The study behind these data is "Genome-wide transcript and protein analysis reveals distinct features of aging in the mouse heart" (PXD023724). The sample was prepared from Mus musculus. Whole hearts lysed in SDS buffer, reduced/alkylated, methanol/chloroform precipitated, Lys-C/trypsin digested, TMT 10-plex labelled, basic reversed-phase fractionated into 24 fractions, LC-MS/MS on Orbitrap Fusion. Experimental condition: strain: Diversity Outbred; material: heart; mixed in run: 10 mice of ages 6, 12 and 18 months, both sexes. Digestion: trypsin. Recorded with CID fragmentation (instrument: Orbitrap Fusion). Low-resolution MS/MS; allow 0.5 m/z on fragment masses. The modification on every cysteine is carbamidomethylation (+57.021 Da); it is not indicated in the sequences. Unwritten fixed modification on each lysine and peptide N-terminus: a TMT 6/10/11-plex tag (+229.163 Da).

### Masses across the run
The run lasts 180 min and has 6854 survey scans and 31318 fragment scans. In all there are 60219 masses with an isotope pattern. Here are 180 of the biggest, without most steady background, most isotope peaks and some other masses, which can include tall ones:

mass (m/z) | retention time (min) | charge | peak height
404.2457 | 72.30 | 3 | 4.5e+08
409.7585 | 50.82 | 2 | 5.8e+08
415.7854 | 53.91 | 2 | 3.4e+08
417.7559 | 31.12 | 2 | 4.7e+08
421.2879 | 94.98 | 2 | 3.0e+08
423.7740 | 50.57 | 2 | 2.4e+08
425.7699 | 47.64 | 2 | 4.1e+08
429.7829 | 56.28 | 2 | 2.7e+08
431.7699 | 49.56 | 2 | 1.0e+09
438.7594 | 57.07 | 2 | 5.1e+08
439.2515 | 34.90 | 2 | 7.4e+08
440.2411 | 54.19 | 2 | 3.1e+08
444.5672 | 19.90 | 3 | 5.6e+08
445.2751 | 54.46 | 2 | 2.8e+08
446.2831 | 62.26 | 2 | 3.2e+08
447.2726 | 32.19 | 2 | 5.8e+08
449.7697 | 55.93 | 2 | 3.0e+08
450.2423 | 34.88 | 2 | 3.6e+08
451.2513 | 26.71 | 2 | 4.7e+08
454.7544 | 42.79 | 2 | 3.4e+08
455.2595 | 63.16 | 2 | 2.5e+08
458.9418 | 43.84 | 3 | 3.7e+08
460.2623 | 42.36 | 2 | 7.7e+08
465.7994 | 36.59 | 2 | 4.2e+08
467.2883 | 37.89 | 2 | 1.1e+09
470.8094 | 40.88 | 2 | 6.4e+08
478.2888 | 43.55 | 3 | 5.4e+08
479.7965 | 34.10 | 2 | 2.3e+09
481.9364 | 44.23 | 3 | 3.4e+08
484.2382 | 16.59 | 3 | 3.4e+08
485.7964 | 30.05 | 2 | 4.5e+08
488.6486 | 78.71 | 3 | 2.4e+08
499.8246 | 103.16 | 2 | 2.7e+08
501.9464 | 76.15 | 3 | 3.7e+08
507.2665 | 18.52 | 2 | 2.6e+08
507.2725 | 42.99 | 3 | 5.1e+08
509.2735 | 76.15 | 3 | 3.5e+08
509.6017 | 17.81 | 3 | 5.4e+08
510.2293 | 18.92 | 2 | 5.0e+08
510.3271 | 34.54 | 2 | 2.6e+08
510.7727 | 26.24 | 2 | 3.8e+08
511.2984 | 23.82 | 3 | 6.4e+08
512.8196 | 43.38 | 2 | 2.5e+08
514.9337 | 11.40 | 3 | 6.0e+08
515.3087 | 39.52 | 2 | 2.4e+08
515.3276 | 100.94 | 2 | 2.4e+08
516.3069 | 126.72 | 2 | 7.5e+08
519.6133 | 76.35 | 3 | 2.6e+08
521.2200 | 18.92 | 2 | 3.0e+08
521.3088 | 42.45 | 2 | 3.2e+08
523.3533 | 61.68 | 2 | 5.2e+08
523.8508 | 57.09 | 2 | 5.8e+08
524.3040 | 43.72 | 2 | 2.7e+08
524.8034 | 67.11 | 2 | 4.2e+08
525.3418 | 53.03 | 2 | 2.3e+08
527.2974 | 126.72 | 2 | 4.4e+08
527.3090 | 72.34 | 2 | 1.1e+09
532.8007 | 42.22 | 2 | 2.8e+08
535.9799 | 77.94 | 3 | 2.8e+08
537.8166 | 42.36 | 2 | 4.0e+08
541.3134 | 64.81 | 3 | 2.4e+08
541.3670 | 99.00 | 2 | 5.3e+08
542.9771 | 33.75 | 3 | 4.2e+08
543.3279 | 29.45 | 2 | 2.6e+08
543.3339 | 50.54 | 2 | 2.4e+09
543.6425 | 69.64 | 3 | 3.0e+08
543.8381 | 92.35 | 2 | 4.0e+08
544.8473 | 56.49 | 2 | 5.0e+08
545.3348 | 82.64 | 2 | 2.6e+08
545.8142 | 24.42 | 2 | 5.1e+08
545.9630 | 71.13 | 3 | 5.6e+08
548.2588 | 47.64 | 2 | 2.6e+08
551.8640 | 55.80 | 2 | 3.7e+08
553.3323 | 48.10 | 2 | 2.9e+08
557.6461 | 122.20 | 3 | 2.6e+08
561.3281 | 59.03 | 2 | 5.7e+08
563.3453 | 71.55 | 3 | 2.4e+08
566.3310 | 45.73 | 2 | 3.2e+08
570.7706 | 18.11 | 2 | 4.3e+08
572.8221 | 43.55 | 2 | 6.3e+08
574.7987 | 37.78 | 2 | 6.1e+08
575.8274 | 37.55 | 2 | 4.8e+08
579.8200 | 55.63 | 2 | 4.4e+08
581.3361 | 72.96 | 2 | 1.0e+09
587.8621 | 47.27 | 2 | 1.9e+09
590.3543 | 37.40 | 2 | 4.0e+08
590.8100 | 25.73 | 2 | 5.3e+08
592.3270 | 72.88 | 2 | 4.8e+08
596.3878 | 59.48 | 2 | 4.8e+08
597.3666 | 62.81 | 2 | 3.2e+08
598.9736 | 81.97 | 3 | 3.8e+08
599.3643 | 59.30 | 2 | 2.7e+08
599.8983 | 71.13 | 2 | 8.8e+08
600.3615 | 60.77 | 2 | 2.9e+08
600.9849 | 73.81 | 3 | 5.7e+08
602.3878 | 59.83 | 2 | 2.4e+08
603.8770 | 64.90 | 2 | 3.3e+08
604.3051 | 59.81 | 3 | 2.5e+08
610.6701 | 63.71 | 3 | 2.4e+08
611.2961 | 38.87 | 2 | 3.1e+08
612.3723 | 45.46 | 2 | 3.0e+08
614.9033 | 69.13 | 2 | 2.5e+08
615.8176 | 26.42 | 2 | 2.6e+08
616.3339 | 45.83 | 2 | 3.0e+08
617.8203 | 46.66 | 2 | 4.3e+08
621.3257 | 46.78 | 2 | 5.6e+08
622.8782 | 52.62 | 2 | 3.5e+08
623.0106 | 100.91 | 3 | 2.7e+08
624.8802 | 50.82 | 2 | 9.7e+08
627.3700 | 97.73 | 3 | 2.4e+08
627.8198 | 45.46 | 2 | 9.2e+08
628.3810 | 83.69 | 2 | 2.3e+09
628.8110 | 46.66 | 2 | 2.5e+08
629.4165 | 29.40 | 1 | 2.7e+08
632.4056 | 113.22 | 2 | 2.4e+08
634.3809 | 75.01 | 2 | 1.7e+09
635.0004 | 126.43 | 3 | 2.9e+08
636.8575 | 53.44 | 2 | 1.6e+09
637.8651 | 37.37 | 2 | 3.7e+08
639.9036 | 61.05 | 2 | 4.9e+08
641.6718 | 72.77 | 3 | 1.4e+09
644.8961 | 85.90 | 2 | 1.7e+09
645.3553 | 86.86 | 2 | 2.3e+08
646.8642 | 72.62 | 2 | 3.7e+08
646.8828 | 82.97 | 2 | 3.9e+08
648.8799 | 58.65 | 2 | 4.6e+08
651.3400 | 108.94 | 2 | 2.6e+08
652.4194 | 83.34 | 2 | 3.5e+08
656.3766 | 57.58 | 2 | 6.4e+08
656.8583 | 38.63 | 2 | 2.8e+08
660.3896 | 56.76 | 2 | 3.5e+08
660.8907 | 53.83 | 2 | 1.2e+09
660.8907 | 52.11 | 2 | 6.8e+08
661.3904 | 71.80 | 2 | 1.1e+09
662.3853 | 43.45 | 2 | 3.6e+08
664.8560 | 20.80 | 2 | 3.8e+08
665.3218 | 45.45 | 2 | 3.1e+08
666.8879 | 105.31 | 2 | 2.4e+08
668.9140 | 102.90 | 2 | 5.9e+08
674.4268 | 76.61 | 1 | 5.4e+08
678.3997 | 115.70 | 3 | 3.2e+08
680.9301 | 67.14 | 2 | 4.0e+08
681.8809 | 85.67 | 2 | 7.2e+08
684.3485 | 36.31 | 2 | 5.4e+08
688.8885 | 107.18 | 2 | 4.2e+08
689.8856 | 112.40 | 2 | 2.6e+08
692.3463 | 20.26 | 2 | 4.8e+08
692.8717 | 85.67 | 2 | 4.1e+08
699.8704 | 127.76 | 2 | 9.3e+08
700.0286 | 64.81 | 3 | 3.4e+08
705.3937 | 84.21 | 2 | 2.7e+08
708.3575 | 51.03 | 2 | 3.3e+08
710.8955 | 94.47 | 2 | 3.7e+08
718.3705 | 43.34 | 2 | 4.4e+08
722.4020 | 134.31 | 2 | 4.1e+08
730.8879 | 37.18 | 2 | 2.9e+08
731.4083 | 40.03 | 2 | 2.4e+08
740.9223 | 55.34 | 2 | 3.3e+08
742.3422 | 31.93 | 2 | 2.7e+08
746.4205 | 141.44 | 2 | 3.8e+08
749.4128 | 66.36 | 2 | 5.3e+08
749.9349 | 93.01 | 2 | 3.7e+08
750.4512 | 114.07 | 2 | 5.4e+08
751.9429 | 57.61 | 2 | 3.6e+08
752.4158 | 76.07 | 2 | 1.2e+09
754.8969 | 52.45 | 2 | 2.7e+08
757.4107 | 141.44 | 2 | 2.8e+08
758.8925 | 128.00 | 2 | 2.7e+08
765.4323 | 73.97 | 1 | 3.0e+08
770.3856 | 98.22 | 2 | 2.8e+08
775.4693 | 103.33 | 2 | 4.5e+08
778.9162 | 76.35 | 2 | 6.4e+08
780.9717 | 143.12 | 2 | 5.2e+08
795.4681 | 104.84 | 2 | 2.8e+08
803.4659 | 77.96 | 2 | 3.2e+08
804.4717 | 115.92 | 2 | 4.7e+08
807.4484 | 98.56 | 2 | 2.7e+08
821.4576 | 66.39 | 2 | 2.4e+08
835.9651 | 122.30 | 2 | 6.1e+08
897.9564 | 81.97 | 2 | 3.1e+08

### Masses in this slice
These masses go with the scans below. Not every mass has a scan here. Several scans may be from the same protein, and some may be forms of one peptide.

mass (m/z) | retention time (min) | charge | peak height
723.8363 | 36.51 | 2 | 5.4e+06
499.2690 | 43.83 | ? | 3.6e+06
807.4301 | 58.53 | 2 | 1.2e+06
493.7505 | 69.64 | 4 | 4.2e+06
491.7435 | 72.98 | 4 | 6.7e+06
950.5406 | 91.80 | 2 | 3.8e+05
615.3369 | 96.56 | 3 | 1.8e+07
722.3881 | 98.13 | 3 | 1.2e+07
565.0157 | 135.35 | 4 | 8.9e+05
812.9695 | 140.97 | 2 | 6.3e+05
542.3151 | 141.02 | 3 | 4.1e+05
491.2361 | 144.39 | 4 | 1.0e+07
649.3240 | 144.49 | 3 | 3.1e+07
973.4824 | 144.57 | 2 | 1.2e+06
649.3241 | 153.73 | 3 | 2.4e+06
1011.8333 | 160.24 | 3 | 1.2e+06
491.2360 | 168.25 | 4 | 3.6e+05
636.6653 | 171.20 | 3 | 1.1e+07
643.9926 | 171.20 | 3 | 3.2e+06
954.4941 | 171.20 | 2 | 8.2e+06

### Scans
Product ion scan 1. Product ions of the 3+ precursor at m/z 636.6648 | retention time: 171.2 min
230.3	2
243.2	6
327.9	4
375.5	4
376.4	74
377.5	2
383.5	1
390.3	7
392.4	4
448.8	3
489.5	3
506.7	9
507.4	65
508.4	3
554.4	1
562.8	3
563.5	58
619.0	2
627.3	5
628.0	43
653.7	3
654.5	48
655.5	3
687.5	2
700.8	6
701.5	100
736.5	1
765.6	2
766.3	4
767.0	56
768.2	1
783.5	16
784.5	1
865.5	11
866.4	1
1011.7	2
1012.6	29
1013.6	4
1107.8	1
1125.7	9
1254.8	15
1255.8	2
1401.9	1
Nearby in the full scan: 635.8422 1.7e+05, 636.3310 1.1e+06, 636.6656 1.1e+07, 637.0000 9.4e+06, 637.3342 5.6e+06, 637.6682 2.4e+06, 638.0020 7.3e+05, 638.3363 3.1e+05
Peptide: IDYDEFLEFMK 99%
Protein: Troponin C, slow skeletal and cardiac muscles (Tnnc1, P19123)
Fragment ions: y3 2+ at 327.9, y1 at 376.4, y1 isotope at 377.5, y4 2+ at 392.4, y5 2+ at 448.8, y2-H2O at 489.5, b6 2+ at 506.7, y2 at 507.4, y2 isotope at 508.4, b7 2+ at 563.5, b8-H2O 2+ at 619.0, b8 2+ at 628.0, y3 at 654.5, y3 isotope at 655.5, b9 2+ at 701.5, b4 at 736.5, b10 2+ at 767.0, y4 at 783.5, y4 isotope at 784.5, b5 at 865.5, b5 isotope at 866.4, b6 at 1012.6, b6 isotope at 1013.6, b7 at 1125.7, b8 at 1254.8, b8 isotope at 1255.8, b9 at 1401.9

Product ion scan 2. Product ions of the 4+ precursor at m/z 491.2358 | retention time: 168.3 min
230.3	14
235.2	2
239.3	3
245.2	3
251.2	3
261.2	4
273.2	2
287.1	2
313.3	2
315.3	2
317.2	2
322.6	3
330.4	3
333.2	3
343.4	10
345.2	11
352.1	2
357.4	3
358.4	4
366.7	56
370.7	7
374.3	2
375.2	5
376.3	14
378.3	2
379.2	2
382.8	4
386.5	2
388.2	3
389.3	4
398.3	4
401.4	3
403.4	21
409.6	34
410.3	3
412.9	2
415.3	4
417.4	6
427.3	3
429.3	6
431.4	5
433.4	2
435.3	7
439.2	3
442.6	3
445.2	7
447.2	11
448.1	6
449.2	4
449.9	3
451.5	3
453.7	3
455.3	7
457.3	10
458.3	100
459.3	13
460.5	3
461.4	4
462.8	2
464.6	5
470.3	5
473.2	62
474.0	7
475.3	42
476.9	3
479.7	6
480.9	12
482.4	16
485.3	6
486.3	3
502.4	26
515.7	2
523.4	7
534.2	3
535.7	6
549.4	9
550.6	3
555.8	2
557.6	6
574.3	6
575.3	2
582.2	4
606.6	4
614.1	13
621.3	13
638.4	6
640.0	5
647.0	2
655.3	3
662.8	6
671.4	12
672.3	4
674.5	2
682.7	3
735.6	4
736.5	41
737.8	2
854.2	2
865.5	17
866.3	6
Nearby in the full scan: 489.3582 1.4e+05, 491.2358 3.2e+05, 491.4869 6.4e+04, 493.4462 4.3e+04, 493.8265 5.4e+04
Relative to scan 1, this peptide measures about 53.94 Da heavier. The peaks in common include scan 1's b4, b5 and y1.
Peptide: IDYDEFLEFM[+15.9949]K with a calcium ion in place of two protons (+37.947 Da); the site is not settled 90%
Protein: Troponin C, slow skeletal and cardiac muscles (Tnnc1, P19123)
Fragment ions: a1 at 315.3, b1 at 343.4, y1 at 376.3, b2 at 458.3, b2 isotope at 459.3, y2 at 523.4, y6 2+ at 549.4, y7 2+ at 614.1, b3 at 621.3, y8 2+ at 671.4, b4 at 736.5, b5 at 865.5, b5 isotope at 866.3

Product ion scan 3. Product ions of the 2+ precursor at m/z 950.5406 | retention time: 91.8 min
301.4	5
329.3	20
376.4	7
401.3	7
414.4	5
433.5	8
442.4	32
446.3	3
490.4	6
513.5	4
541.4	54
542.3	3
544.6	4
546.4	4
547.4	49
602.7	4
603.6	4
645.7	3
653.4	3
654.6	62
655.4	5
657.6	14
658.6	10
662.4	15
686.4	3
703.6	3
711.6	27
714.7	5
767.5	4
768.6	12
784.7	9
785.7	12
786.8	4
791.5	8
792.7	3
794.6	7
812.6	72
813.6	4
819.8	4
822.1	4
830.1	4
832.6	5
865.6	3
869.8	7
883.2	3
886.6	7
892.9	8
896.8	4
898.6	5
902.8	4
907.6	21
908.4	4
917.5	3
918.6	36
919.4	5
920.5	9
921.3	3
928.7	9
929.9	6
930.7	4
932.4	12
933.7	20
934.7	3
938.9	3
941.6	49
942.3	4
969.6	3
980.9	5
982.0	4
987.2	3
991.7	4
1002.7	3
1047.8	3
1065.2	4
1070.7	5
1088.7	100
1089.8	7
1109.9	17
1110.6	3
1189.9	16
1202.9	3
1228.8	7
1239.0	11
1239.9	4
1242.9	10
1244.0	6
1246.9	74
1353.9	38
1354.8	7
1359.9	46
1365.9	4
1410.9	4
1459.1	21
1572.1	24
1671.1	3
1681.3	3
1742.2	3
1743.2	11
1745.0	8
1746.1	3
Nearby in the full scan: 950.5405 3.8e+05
Peptide: VIVLGTPAEEDGGGK 99%
Protein: Xaa-Arg dipeptidase (Pm20d2, A3KG59)
Fragment ions: a1 at 301.4, b1 at 329.3, y1 at 376.4, a2 at 414.4, y2 at 433.5, b2 at 442.4, y3 at 490.4, a3 at 513.5, b3 at 541.4, b3 isotope at 542.3, y4 at 547.4, b4 at 654.6, b4 isotope at 655.4, y5 at 662.4, b5 at 711.6, a6 at 784.7, y6 at 791.5, y6 isotope at 792.7, b6-H2O at 794.6, b6 at 812.6, b6 isotope at 813.6, y7 at 920.5, y7 isotope at 921.3, prec-H2O 2+ at 941.6, b8 at 980.9, y8 at 991.7, y9-H2O at 1070.7, y9 at 1088.7, y9 isotope at 1089.8, b9 at 1109.9, y10 at 1189.9, y11-H2O at 1228.8, b10 at 1239.0, b10 isotope at 1239.9, y11 at 1246.9, b11 at 1353.9, b11 isotope at 1354.8, y12 at 1359.9, b12 at 1410.9, y13 at 1459.1, y14 at 1572.1

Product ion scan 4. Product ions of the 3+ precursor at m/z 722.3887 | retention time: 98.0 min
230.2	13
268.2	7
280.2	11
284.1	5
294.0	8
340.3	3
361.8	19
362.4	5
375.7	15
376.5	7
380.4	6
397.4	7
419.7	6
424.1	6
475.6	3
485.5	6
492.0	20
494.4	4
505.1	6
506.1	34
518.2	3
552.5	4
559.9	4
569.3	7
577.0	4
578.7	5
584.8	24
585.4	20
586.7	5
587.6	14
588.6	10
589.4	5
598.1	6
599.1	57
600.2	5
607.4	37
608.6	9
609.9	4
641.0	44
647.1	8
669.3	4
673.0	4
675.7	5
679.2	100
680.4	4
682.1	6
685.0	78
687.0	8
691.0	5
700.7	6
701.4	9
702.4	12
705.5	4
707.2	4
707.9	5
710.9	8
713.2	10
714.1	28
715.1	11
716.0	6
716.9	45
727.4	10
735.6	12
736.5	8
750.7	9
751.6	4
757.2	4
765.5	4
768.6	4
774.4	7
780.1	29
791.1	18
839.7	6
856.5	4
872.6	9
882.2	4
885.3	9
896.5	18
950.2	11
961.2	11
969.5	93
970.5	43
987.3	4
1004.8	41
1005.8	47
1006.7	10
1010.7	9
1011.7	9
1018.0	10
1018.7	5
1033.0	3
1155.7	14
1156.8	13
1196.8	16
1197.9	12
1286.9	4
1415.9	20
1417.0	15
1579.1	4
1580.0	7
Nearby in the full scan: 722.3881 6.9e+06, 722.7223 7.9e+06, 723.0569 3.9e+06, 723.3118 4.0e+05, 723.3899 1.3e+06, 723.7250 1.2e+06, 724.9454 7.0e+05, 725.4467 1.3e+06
Peptide: KYPYWPHQPIENL with a sodium ion in place of a proton (+21.982 Da) (unlocalised) 90%
Protein: ATP synthase peripheral stalk subunit d, mitochondrial (Atp5pd, Q9DCX2)
Fragment ions: y3 at 397.4, y8 2+ at 485.5, b4 2+ at 506.1, b1 at 587.6, b5 2+ at 599.1, y5 at 607.4, y5 isotope at 608.6, b11 3+ at 641.0, prec-H2O 3+ at 716.9, y6 at 735.6, b2 at 750.7, b2 isotope at 751.6, b8 2+ at 780.1, y7 at 872.6, b10 2+ at 885.3, y8 at 969.5, y8 isotope at 970.5, b4 at 1010.7, b12 2+ at 1018.0, y9 at 1155.7, b5 at 1196.8, b5 isotope at 1197.9, y11 at 1415.9, y11 isotope at 1417.0

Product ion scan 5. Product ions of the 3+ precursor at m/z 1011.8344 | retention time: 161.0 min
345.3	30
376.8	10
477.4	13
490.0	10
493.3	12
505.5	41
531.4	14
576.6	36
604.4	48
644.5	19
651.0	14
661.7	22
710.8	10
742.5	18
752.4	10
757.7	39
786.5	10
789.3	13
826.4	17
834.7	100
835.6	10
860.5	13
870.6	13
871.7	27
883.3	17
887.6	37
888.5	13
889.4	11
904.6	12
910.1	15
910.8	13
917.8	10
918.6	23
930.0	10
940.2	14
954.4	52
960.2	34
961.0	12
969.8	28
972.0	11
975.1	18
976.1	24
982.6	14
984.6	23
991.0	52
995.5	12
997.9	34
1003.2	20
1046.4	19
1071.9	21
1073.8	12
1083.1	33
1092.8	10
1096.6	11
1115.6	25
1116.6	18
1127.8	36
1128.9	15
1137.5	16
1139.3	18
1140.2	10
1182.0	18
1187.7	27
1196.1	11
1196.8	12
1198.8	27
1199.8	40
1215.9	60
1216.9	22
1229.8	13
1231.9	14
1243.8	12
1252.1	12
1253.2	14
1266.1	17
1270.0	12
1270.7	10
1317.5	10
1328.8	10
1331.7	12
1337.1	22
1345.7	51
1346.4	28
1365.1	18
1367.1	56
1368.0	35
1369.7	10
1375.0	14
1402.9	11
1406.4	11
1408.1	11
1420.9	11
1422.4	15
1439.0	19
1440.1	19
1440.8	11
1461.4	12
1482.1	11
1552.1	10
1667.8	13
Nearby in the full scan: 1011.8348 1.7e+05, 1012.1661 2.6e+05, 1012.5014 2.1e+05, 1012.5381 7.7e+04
Peptide: unassigned

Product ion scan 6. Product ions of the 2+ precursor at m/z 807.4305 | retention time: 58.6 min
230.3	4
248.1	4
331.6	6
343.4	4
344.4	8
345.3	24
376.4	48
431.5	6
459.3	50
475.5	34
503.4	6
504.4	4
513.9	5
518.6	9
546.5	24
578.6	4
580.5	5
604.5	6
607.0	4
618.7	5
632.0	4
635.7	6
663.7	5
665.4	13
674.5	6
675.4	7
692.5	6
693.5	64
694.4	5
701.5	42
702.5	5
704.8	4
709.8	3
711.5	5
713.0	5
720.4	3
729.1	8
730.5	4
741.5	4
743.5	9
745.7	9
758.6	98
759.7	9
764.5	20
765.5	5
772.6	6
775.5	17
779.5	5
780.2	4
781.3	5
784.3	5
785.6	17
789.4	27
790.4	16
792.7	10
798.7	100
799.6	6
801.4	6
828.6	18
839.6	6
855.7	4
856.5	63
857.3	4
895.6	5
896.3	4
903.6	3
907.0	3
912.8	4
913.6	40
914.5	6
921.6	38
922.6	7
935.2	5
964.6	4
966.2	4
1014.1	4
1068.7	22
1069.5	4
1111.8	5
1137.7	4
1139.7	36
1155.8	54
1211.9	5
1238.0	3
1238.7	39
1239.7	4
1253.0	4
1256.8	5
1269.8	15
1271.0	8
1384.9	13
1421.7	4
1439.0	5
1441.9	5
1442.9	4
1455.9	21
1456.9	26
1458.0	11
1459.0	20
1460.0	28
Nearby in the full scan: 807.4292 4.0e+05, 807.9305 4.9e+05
Peptide: N[+0.9840]NSFYGPEVK 70%; or NN[+0.9840]SFYGPEVK 30%
Protein: Xanthine dehydrogenase/oxidase (Xdh, Q00519)
Fragment ions for the first candidate: b1 at 345.3, y1 at 376.4, b2 at 459.3, y2 at 475.5, b3 at 546.5, y3 at 604.5, a4 at 665.4, b4-H2O at 675.4, b4 at 693.5, b4 isotope at 694.4, y4 at 701.5, y4 isotope at 702.5, y5-NH3 at 741.5, y5 at 758.6, y5 isotope at 759.7, prec-H2O 2+ at 798.7, b5-NH3 at 839.6, b5 at 856.5, b5 isotope at 857.3, y6-H2O at 903.6, b6 at 913.6, b6 isotope at 914.5, y6 at 921.6, y6 isotope at 922.6, y7 at 1068.7, y7 isotope at 1069.5, y8-H2O at 1137.7, b8 at 1139.7, y8 at 1155.8, b9 at 1238.7, b9 isotope at 1239.7, y9 at 1269.8, y9 isotope at 1271.0

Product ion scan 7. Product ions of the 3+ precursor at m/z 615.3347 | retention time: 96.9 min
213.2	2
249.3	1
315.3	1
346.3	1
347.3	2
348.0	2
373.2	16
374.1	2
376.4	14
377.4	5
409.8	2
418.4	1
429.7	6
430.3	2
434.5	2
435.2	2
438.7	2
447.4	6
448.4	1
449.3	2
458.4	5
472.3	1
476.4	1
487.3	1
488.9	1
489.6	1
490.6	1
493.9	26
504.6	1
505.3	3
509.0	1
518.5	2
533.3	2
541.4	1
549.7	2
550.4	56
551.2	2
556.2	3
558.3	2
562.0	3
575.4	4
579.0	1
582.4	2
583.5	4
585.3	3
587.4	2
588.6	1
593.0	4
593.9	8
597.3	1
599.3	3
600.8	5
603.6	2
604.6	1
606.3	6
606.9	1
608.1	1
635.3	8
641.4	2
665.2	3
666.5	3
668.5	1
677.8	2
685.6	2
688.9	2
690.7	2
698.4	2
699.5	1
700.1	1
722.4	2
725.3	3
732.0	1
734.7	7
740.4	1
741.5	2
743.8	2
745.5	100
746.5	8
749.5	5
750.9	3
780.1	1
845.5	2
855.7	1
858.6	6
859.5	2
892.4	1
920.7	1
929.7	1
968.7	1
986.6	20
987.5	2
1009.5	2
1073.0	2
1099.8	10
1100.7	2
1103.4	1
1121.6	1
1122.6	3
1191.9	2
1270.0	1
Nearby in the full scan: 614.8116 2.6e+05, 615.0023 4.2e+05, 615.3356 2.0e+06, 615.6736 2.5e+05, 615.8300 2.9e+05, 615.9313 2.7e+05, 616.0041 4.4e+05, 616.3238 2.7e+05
Peptide: GISLEEGALPDVSATR 99%
Protein: Xin actin-binding repeat-containing protein 1 (Xirp1, O70373)
Fragment ions: y3 at 347.3, y7 2+ at 373.2, y4 at 434.5, y10 2+ or b8 2+ at 493.9, b9 2+ at 550.4, b4-H2O at 582.4, y7 at 745.5, y7 isotope at 746.5, b13 2+ at 749.5, y10 or b8 at 986.6, b9 at 1099.8, b9 isotope at 1100.7

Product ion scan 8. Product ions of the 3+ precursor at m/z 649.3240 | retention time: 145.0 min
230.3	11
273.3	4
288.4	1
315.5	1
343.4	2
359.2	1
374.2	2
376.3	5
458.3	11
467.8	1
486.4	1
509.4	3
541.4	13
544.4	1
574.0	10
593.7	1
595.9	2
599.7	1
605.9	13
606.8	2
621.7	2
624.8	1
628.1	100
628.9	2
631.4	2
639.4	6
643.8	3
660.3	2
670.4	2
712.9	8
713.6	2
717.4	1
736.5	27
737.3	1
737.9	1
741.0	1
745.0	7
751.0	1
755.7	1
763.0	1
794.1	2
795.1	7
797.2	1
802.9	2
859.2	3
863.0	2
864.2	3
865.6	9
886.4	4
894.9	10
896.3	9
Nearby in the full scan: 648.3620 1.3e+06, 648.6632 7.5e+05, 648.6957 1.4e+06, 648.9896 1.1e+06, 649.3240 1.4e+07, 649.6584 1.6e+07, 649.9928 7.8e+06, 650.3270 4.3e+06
Compared with scan 2, the neutral mass is about 15.96 Da lighter. Recurring here: scan 2's b2, b4, b5 and y1. Moved by the same mass, divided by the ion's charge: scan 2's y6 2+ to 541.4, y7 2+ to 605.9.
Peptide: IDYDEFLEFM[+15.9949]K with a sodium ion in place of a proton (+21.982 Da); the site is not settled 90%
Protein: Troponin C, slow skeletal and cardiac muscles (Tnnc1, P19123)
Fragment ions: y1 at 376.3, b2 at 458.3, y6 2+ at 541.4, y7 2+ at 605.9, b4 at 736.5, b4 isotope at 737.3, y9 2+ at 745.0, b5 at 865.6

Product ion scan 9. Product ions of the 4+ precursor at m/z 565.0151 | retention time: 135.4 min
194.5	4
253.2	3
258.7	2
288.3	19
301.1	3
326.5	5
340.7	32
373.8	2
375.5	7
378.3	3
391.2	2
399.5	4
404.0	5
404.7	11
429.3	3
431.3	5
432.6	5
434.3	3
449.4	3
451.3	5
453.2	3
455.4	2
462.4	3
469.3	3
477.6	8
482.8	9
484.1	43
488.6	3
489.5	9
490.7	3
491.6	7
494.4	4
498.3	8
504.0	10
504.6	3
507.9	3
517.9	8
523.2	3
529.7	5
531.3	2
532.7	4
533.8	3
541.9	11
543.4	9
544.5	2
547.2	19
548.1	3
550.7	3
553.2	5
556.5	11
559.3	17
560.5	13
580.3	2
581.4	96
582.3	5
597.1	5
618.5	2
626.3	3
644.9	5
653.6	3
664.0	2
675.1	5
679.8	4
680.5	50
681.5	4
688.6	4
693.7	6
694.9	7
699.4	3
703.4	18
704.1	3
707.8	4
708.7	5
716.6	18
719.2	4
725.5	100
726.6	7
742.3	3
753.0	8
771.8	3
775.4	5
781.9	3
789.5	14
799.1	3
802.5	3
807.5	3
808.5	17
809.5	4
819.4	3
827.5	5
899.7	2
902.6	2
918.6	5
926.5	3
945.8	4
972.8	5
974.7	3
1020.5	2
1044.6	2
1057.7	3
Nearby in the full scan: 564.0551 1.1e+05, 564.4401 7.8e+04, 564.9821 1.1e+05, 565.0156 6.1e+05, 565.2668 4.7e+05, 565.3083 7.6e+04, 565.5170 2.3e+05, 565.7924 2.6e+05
Peptide: GFFVQPTVFSNVTDEM[+15.9949]R + a calcium ion in place of two protons (+37.947 Da) (site open) 40%
Protein: Aldehyde dehydrogenase 1A1 (Aldh1a1, P24549) (or a close relative), if the peptide is right
Fragment ions: b4 2+ at 340.7, b2 at 434.3, b3 at 581.4, b3 isotope at 582.3, b4 at 680.5, b4 isotope at 681.5, y12-H2O 2+ at 716.6, y12 2+ at 725.5, y13 2+ at 789.5, b5 at 808.5, b5 isotope at 809.5

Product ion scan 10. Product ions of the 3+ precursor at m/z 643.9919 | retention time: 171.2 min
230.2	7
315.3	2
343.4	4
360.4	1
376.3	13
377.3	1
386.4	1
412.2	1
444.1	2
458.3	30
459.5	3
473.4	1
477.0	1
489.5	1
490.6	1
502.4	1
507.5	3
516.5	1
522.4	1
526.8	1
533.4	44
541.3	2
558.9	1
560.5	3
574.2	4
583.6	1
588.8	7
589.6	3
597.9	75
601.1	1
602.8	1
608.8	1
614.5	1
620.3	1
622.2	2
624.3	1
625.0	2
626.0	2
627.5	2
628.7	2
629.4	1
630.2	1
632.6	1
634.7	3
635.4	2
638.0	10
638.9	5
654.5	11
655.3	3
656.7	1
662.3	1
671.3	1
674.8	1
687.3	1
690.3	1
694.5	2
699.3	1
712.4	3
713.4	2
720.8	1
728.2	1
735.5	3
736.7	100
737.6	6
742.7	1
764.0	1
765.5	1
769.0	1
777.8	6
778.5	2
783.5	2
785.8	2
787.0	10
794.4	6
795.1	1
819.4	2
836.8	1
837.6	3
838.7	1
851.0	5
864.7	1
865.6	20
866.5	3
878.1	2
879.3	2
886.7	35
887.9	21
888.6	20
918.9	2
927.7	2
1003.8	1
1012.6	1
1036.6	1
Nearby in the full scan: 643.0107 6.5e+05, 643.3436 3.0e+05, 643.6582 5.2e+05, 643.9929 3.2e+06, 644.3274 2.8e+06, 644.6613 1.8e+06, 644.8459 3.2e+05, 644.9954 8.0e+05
Compared with scan 8, this peptide measures about 16.00 Da lighter. Shared peaks include scan 8's b2, b5 and y1. Moved by the same mass, divided by the ion's charge: scan 8's y6 2+ to 533.4, y7 2+ to 597.9.
Peptide: IDYDEFLEFMK with a sodium ion in place of a proton (+21.982 Da); the site is not settled 90%
Protein: Troponin C, slow skeletal and cardiac muscles (Tnnc1, P19123)
Fragment ions: a1 at 315.3, b1 at 343.4, y1 at 376.3, y1 isotope at 377.3, b2 at 458.3, b2 isotope at 459.5, y2 at 507.5, y6 2+ at 533.4, y7 2+ at 597.9, prec-H2O 3+ at 638.0, y3 at 654.5, b9 2+ at 712.4, b4 or y9 2+ at 736.7, b5 at 865.6, b5 isotope at 866.5

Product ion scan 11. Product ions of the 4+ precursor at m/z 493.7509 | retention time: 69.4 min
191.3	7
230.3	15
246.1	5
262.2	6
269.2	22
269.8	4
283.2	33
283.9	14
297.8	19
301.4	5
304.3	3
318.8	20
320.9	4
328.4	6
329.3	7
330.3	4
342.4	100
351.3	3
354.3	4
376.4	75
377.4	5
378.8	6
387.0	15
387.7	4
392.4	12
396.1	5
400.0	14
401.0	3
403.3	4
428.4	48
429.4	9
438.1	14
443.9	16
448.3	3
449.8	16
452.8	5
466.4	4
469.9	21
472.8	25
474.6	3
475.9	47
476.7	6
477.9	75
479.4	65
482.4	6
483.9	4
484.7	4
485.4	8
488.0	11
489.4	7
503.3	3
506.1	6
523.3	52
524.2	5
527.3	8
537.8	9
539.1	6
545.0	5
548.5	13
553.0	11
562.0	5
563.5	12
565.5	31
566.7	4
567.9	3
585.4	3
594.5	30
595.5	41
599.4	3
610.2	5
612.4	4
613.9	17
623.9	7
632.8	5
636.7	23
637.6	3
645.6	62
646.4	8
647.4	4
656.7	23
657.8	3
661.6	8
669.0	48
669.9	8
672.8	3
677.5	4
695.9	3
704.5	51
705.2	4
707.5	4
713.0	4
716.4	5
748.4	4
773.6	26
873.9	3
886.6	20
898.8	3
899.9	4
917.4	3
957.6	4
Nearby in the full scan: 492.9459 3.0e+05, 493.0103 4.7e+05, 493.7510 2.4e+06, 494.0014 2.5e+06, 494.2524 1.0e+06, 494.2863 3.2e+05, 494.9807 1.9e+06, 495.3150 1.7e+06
Peptide: VVHAFDM[+15.9949]EDLGDK with a sodium ion in place of a proton (+21.982 Da); the site is not settled 90%
Protein: CDGSH iron-sulfur domain-containing protein 1 (Cisd1, Q91WS0)
Fragment ions: b3 2+ at 283.2, a1 at 301.4, b4 2+ at 318.8, b1 at 329.3, y1 at 376.4, y1 isotope at 377.4, b5 2+ at 392.4, y5 2+ at 400.0, b2 at 428.4, b2 isotope at 429.4, b6 2+ at 449.8, b7 2+ at 523.3, y7 2+ at 537.8, y3 at 548.5, b3 at 565.5, b3 isotope at 566.7, y8 2+ at 595.5, b9 2+ at 656.7, y4 at 661.6, y9 2+ at 669.0, y10 2+ at 704.5

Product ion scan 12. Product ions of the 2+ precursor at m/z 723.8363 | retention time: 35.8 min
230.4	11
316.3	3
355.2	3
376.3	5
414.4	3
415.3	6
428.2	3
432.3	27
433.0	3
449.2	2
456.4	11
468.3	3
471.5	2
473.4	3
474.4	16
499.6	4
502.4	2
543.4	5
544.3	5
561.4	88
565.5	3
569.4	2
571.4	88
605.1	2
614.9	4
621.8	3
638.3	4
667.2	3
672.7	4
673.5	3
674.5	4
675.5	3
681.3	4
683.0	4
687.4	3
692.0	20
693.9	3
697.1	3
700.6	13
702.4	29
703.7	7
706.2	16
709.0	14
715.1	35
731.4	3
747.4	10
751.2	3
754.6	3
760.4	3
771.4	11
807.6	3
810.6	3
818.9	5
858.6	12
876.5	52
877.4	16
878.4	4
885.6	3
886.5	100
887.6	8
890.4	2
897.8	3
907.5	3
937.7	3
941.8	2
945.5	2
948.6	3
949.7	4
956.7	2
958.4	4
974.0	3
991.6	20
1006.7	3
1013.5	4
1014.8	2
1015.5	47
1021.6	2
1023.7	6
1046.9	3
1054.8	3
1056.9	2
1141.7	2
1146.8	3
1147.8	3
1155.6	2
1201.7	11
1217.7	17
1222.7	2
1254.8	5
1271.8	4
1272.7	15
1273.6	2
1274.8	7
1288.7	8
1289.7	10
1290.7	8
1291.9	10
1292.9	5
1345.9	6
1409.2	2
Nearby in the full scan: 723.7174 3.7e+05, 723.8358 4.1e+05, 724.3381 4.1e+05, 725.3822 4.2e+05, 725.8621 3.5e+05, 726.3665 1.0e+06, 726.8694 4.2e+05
Peptide: PEDEADEWAR 99%
Protein: LIM domain-binding protein 3 (Ldb3, Q9JKS4)
Fragment ions: y3-H2O at 414.4, y3-NH3 at 415.3, y3 at 432.3, b2 at 456.4, y4 at 561.4, b3 at 571.4, b4 at 700.6, prec-H2O 2+ at 715.1, y6 at 747.4, b5 at 771.4, a6 or y7-H2O at 858.6, y7 at 876.5, y7 isotope at 877.4, b6 at 886.5, b6 isotope at 887.6, y8 at 991.6, b7 at 1015.5, b8 at 1201.7, b9 at 1272.7, b9 isotope at 1273.6

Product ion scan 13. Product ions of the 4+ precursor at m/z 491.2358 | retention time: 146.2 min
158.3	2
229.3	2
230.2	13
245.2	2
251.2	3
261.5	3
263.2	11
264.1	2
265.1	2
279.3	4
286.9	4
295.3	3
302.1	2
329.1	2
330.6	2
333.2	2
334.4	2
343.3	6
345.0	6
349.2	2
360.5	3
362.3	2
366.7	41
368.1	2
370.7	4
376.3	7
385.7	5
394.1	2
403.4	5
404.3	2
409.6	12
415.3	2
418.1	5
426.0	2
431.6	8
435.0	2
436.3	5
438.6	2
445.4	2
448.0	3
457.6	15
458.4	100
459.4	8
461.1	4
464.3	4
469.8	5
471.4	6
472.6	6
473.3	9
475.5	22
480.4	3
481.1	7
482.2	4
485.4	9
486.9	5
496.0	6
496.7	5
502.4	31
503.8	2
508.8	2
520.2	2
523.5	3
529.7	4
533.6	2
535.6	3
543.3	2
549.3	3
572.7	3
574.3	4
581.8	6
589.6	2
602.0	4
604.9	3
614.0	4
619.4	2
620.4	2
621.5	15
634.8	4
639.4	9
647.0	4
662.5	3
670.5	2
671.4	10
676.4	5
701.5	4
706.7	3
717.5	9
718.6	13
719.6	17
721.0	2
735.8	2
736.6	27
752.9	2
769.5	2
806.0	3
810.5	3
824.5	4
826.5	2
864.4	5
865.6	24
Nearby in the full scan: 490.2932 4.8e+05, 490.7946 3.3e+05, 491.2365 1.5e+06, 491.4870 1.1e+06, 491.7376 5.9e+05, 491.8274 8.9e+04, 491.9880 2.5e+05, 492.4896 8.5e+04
The same precursor as scan 2, but 22 min earlier. Recurring here: that scan's b1, b2, b3, b4, b5, y1, y2 and y8 2+.
Peptide: IDYDEFLEFM[+15.9949]K and a calcium ion in place of two protons (+37.947 Da), position not fixed by the fragments 90%
Protein: Troponin C, slow skeletal and cardiac muscles (Tnnc1, P19123)
Fragment ions: b1 at 343.3, y1 at 376.3, b2 at 458.4, b2 isotope at 459.4, y2 at 523.5, b3 at 621.5, y8 2+ at 671.4, b4-H2O at 718.6, b4 at 736.6, b5 at 865.6

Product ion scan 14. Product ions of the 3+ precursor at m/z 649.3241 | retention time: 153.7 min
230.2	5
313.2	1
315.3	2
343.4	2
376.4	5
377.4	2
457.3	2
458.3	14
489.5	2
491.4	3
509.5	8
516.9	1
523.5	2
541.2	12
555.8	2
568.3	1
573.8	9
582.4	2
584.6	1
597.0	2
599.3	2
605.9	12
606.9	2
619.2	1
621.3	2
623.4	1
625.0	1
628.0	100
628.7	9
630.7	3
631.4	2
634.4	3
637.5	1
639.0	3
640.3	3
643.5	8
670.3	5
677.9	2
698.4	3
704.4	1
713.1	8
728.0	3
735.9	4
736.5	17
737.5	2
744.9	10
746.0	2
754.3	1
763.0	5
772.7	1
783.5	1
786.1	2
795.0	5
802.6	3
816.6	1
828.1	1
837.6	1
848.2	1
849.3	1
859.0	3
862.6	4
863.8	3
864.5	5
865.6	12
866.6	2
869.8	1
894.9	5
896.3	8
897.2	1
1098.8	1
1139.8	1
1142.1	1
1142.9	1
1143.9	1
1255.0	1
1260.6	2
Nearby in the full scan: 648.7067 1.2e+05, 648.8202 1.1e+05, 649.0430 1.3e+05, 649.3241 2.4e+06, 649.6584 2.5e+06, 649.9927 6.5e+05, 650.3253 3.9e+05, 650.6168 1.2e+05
The same precursor as scan 8, but 9 min later. The peaks in common include scan 8's b2, b4, b5, y1, y6 2+, y7 2+ and y9 2+.
Peptide: IDYDEFLEFM[+15.9949]K plus a sodium ion in place of a proton (+21.982 Da), site not determined 90%
Protein: Troponin C, slow skeletal and cardiac muscles (Tnnc1, P19123)
Fragment ions: y1 at 376.4, y1 isotope at 377.4, b2 at 458.3, y6 2+ at 541.2, y7 2+ at 605.9, b3 at 621.3, b8 2+ at 639.0, prec-H2O 3+ at 643.5, y3 at 670.3, y9-H2O 2+ at 735.9, b4 at 736.5, b4 isotope at 737.5, y9 2+ at 744.9, y10 2+ at 802.6, b5 at 865.6, b5 isotope at 866.6

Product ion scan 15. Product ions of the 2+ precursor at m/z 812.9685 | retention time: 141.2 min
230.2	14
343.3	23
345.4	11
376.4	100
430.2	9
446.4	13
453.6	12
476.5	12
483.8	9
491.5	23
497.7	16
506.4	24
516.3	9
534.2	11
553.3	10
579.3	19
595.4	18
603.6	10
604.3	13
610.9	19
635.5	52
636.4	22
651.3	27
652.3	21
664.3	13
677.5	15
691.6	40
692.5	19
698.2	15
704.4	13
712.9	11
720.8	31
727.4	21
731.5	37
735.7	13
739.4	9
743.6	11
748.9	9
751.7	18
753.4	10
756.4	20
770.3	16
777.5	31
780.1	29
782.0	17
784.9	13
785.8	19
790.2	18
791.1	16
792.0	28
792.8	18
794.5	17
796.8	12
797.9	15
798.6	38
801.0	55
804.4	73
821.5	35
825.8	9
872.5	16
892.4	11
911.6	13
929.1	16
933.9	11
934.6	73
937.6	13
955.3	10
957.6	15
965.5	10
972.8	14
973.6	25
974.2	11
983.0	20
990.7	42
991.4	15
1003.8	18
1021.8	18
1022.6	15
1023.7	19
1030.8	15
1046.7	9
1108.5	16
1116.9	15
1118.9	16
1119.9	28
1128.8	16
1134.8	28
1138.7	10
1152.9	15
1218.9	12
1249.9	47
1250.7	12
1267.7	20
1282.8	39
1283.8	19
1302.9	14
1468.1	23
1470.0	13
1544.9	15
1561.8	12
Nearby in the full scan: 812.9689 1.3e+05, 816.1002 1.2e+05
Peptide: LYEWISIDK 99%
Protein: Phosphatidylinositol 3,4,5-trisphosphate 5-phosphatase 2 (Inppl1, Q6P549)
Fragment ions: b1 at 343.3, y1 at 376.4, y2 at 491.5, b2 at 506.4, b3 at 635.5, b3 isotope at 636.4, y4 at 691.6, y4 isotope at 692.5, prec-H2O 2+ at 804.4, b4 at 821.5, b5 at 934.6, y6 at 990.7, b6-H2O at 1003.8, b6 at 1021.8, y7 at 1119.9, b7 at 1134.8, b8 at 1249.9, b8 isotope at 1250.7, y8 at 1282.8, y8 isotope at 1283.8

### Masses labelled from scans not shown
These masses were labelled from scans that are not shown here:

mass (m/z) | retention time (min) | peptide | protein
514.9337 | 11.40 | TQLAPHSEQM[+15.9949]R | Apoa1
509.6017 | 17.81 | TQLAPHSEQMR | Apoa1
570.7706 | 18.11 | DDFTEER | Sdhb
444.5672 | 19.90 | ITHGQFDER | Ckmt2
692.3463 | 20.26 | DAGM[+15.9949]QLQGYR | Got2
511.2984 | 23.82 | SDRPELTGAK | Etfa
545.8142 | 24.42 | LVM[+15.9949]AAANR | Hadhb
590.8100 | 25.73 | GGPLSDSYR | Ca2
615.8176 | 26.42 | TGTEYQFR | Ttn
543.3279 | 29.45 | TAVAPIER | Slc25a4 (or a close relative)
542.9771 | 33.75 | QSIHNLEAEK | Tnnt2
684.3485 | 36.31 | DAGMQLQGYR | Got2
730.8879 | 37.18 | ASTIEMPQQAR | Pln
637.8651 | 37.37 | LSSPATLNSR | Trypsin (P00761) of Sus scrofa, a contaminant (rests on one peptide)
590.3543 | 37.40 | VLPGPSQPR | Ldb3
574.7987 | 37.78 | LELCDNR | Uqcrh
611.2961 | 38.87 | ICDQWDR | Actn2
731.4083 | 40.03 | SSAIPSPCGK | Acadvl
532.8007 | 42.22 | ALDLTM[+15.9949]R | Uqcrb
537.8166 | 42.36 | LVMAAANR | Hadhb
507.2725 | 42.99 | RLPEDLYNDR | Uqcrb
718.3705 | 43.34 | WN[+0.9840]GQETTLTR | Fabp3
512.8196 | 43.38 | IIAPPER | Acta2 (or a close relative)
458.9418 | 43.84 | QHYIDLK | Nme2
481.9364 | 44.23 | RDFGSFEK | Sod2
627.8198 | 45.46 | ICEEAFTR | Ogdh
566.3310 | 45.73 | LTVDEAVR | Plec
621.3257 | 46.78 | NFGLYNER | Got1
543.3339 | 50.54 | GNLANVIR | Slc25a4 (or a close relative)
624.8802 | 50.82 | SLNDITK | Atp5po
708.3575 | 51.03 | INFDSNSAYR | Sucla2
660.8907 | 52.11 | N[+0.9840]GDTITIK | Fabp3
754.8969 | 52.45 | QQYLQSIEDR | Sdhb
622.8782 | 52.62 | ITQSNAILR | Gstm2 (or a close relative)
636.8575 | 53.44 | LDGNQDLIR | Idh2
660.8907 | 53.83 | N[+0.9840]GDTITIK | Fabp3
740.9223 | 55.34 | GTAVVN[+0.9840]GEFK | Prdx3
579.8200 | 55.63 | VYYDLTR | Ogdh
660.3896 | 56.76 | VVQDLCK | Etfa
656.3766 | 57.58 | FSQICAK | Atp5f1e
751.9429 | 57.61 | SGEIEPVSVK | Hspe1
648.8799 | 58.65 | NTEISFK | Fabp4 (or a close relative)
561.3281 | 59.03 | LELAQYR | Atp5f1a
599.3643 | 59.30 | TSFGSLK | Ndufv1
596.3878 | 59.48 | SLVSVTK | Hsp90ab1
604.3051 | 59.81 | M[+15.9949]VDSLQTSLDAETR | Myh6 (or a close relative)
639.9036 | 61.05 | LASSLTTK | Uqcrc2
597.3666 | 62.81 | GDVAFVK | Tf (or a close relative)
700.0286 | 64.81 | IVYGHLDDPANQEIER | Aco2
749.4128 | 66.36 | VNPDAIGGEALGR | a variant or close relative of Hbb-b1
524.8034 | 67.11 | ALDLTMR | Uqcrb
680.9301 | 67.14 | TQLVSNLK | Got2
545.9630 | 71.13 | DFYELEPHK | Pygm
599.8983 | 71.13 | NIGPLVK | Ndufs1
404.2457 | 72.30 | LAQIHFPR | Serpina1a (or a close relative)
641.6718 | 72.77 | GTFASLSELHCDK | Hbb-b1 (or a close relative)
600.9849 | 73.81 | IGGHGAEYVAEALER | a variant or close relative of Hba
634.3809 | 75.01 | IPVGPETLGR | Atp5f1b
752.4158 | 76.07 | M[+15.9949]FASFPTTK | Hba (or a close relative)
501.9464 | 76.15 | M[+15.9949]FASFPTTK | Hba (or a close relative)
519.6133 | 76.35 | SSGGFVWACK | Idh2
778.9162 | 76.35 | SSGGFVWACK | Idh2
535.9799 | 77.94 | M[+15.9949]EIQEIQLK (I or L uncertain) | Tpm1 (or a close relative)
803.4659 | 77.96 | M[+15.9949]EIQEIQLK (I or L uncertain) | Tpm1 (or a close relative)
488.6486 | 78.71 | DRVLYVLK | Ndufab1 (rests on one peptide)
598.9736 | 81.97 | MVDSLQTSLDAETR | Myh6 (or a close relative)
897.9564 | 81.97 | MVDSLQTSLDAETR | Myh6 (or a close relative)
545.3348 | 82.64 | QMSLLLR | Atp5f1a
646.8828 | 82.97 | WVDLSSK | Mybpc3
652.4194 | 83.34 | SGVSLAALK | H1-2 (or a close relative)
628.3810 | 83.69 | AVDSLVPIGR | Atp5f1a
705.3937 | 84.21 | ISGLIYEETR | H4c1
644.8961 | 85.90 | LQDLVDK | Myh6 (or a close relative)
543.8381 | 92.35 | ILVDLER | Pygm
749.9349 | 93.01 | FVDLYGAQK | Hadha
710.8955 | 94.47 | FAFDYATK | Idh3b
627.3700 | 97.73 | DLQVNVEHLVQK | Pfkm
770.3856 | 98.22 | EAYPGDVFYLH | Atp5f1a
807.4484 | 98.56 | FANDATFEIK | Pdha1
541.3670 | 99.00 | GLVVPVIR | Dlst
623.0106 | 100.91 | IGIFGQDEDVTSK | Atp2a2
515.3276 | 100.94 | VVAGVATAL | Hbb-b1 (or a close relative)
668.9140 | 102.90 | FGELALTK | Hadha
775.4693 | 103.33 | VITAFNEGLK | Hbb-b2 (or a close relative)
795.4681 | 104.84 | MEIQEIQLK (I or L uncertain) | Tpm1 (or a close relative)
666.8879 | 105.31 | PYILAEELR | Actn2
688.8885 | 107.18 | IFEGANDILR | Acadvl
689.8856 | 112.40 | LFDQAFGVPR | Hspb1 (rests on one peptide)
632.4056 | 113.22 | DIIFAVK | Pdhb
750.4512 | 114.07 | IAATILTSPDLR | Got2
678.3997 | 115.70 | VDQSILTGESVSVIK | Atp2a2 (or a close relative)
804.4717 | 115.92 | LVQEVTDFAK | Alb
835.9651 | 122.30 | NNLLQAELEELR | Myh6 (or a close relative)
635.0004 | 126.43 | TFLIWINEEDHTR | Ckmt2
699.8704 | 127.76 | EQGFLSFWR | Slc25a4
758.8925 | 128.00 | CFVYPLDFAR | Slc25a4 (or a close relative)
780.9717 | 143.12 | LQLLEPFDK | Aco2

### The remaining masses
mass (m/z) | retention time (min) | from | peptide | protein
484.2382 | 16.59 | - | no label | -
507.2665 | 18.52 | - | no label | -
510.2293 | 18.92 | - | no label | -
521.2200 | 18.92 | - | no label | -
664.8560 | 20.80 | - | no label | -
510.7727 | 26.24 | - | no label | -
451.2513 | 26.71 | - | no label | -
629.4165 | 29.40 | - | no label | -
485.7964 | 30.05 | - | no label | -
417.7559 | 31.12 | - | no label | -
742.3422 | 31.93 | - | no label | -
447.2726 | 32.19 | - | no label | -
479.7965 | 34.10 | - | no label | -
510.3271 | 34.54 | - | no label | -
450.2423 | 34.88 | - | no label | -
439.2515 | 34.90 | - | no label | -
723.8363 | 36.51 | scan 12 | PEDEADEWAR | Ldb3
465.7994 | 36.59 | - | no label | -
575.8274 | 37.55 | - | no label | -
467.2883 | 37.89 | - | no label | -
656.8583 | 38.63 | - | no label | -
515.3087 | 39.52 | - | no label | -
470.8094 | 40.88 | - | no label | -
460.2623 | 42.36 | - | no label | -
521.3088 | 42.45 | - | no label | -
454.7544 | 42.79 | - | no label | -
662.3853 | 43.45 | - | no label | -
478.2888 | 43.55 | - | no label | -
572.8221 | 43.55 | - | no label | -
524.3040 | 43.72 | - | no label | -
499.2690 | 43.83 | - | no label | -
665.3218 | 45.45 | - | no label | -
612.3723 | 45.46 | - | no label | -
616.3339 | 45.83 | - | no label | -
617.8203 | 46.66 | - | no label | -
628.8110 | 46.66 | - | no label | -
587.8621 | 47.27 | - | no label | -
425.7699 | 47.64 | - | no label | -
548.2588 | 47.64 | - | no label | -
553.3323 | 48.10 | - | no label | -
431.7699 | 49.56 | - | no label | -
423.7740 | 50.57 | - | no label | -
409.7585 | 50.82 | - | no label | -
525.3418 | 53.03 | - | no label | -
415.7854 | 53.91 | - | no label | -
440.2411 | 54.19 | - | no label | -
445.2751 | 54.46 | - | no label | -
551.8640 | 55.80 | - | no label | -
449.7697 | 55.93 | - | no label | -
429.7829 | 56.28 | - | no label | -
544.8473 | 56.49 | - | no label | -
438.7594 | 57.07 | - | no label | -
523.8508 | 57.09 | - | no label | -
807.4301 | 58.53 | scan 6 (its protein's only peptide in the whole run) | N[+0.9840]NSFYGPEVK (site uncertain) | Xdh (rests on one peptide)
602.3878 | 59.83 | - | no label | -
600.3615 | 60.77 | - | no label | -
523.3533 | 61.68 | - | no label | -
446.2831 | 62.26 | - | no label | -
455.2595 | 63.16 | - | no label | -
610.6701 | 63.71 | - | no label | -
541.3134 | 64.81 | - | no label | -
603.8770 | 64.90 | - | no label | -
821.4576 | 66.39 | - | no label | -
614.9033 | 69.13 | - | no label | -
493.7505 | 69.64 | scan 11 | VVHAFDM[+15.9949]EDLGDK with a sodium ion in place of a proton (+21.982 Da) (unlocalised) | Cisd1
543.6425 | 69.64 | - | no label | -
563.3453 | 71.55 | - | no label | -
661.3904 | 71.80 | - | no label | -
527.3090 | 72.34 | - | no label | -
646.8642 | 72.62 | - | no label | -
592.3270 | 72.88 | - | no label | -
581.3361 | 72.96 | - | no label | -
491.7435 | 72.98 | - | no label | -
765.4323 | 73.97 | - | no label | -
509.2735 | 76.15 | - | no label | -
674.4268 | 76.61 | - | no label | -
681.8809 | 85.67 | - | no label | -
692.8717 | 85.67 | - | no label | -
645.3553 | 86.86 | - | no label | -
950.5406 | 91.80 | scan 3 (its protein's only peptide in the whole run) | VIVLGTPAEEDGGGK | Pm20d2 (rests on one peptide)
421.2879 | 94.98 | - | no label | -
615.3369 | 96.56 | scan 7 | GISLEEGALPDVSATR | Xirp1
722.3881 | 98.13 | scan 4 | KYPYWPHQPIENL, carrying a sodium ion in place of a proton (+21.982 Da) at an undetermined site | Atp5pd
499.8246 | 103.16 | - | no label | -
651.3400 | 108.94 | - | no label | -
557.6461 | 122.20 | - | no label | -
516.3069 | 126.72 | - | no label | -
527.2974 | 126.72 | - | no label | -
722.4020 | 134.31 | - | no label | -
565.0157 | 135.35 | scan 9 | GFFVQPTVFSNVTDEM[+15.9949]R with a calcium ion in place of two protons (+37.947 Da); the site is not settled (only a guess) | Aldh1a1 (or a close relative), if the peptide is right
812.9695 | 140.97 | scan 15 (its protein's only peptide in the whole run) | LYEWISIDK | Inppl1 (rests on one peptide)
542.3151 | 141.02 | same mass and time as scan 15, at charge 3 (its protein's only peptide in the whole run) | LYEWISIDK | Inppl1 (rests on one peptide)
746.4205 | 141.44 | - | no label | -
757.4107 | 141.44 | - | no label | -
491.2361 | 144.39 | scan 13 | IDYDEFLEFM[+15.9949]K with a calcium ion in place of two protons (+37.947 Da) (unlocalised) | Tnnc1
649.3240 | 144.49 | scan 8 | IDYDEFLEFM[+15.9949]K, carrying a sodium ion in place of a proton (+21.982 Da) at an undetermined site | Tnnc1
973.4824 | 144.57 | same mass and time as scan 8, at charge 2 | IDYDEFLEFM[+15.9949]K + a sodium ion in place of a proton (+21.982 Da) (site open) | Tnnc1
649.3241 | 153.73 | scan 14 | IDYDEFLEFM[+15.9949]K with a sodium ion in place of a proton (+21.982 Da) (unlocalised) | Tnnc1
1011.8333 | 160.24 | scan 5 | no label | -
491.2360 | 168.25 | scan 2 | IDYDEFLEFM[+15.9949]K with a calcium ion in place of two protons (+37.947 Da); the site is not settled | Tnnc1
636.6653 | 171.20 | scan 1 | IDYDEFLEFMK | Tnnc1
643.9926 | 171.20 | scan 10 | IDYDEFLEFMK with a sodium ion in place of a proton (+21.982 Da); the site is not settled | Tnnc1
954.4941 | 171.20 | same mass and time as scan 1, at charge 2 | IDYDEFLEFMK | Tnnc1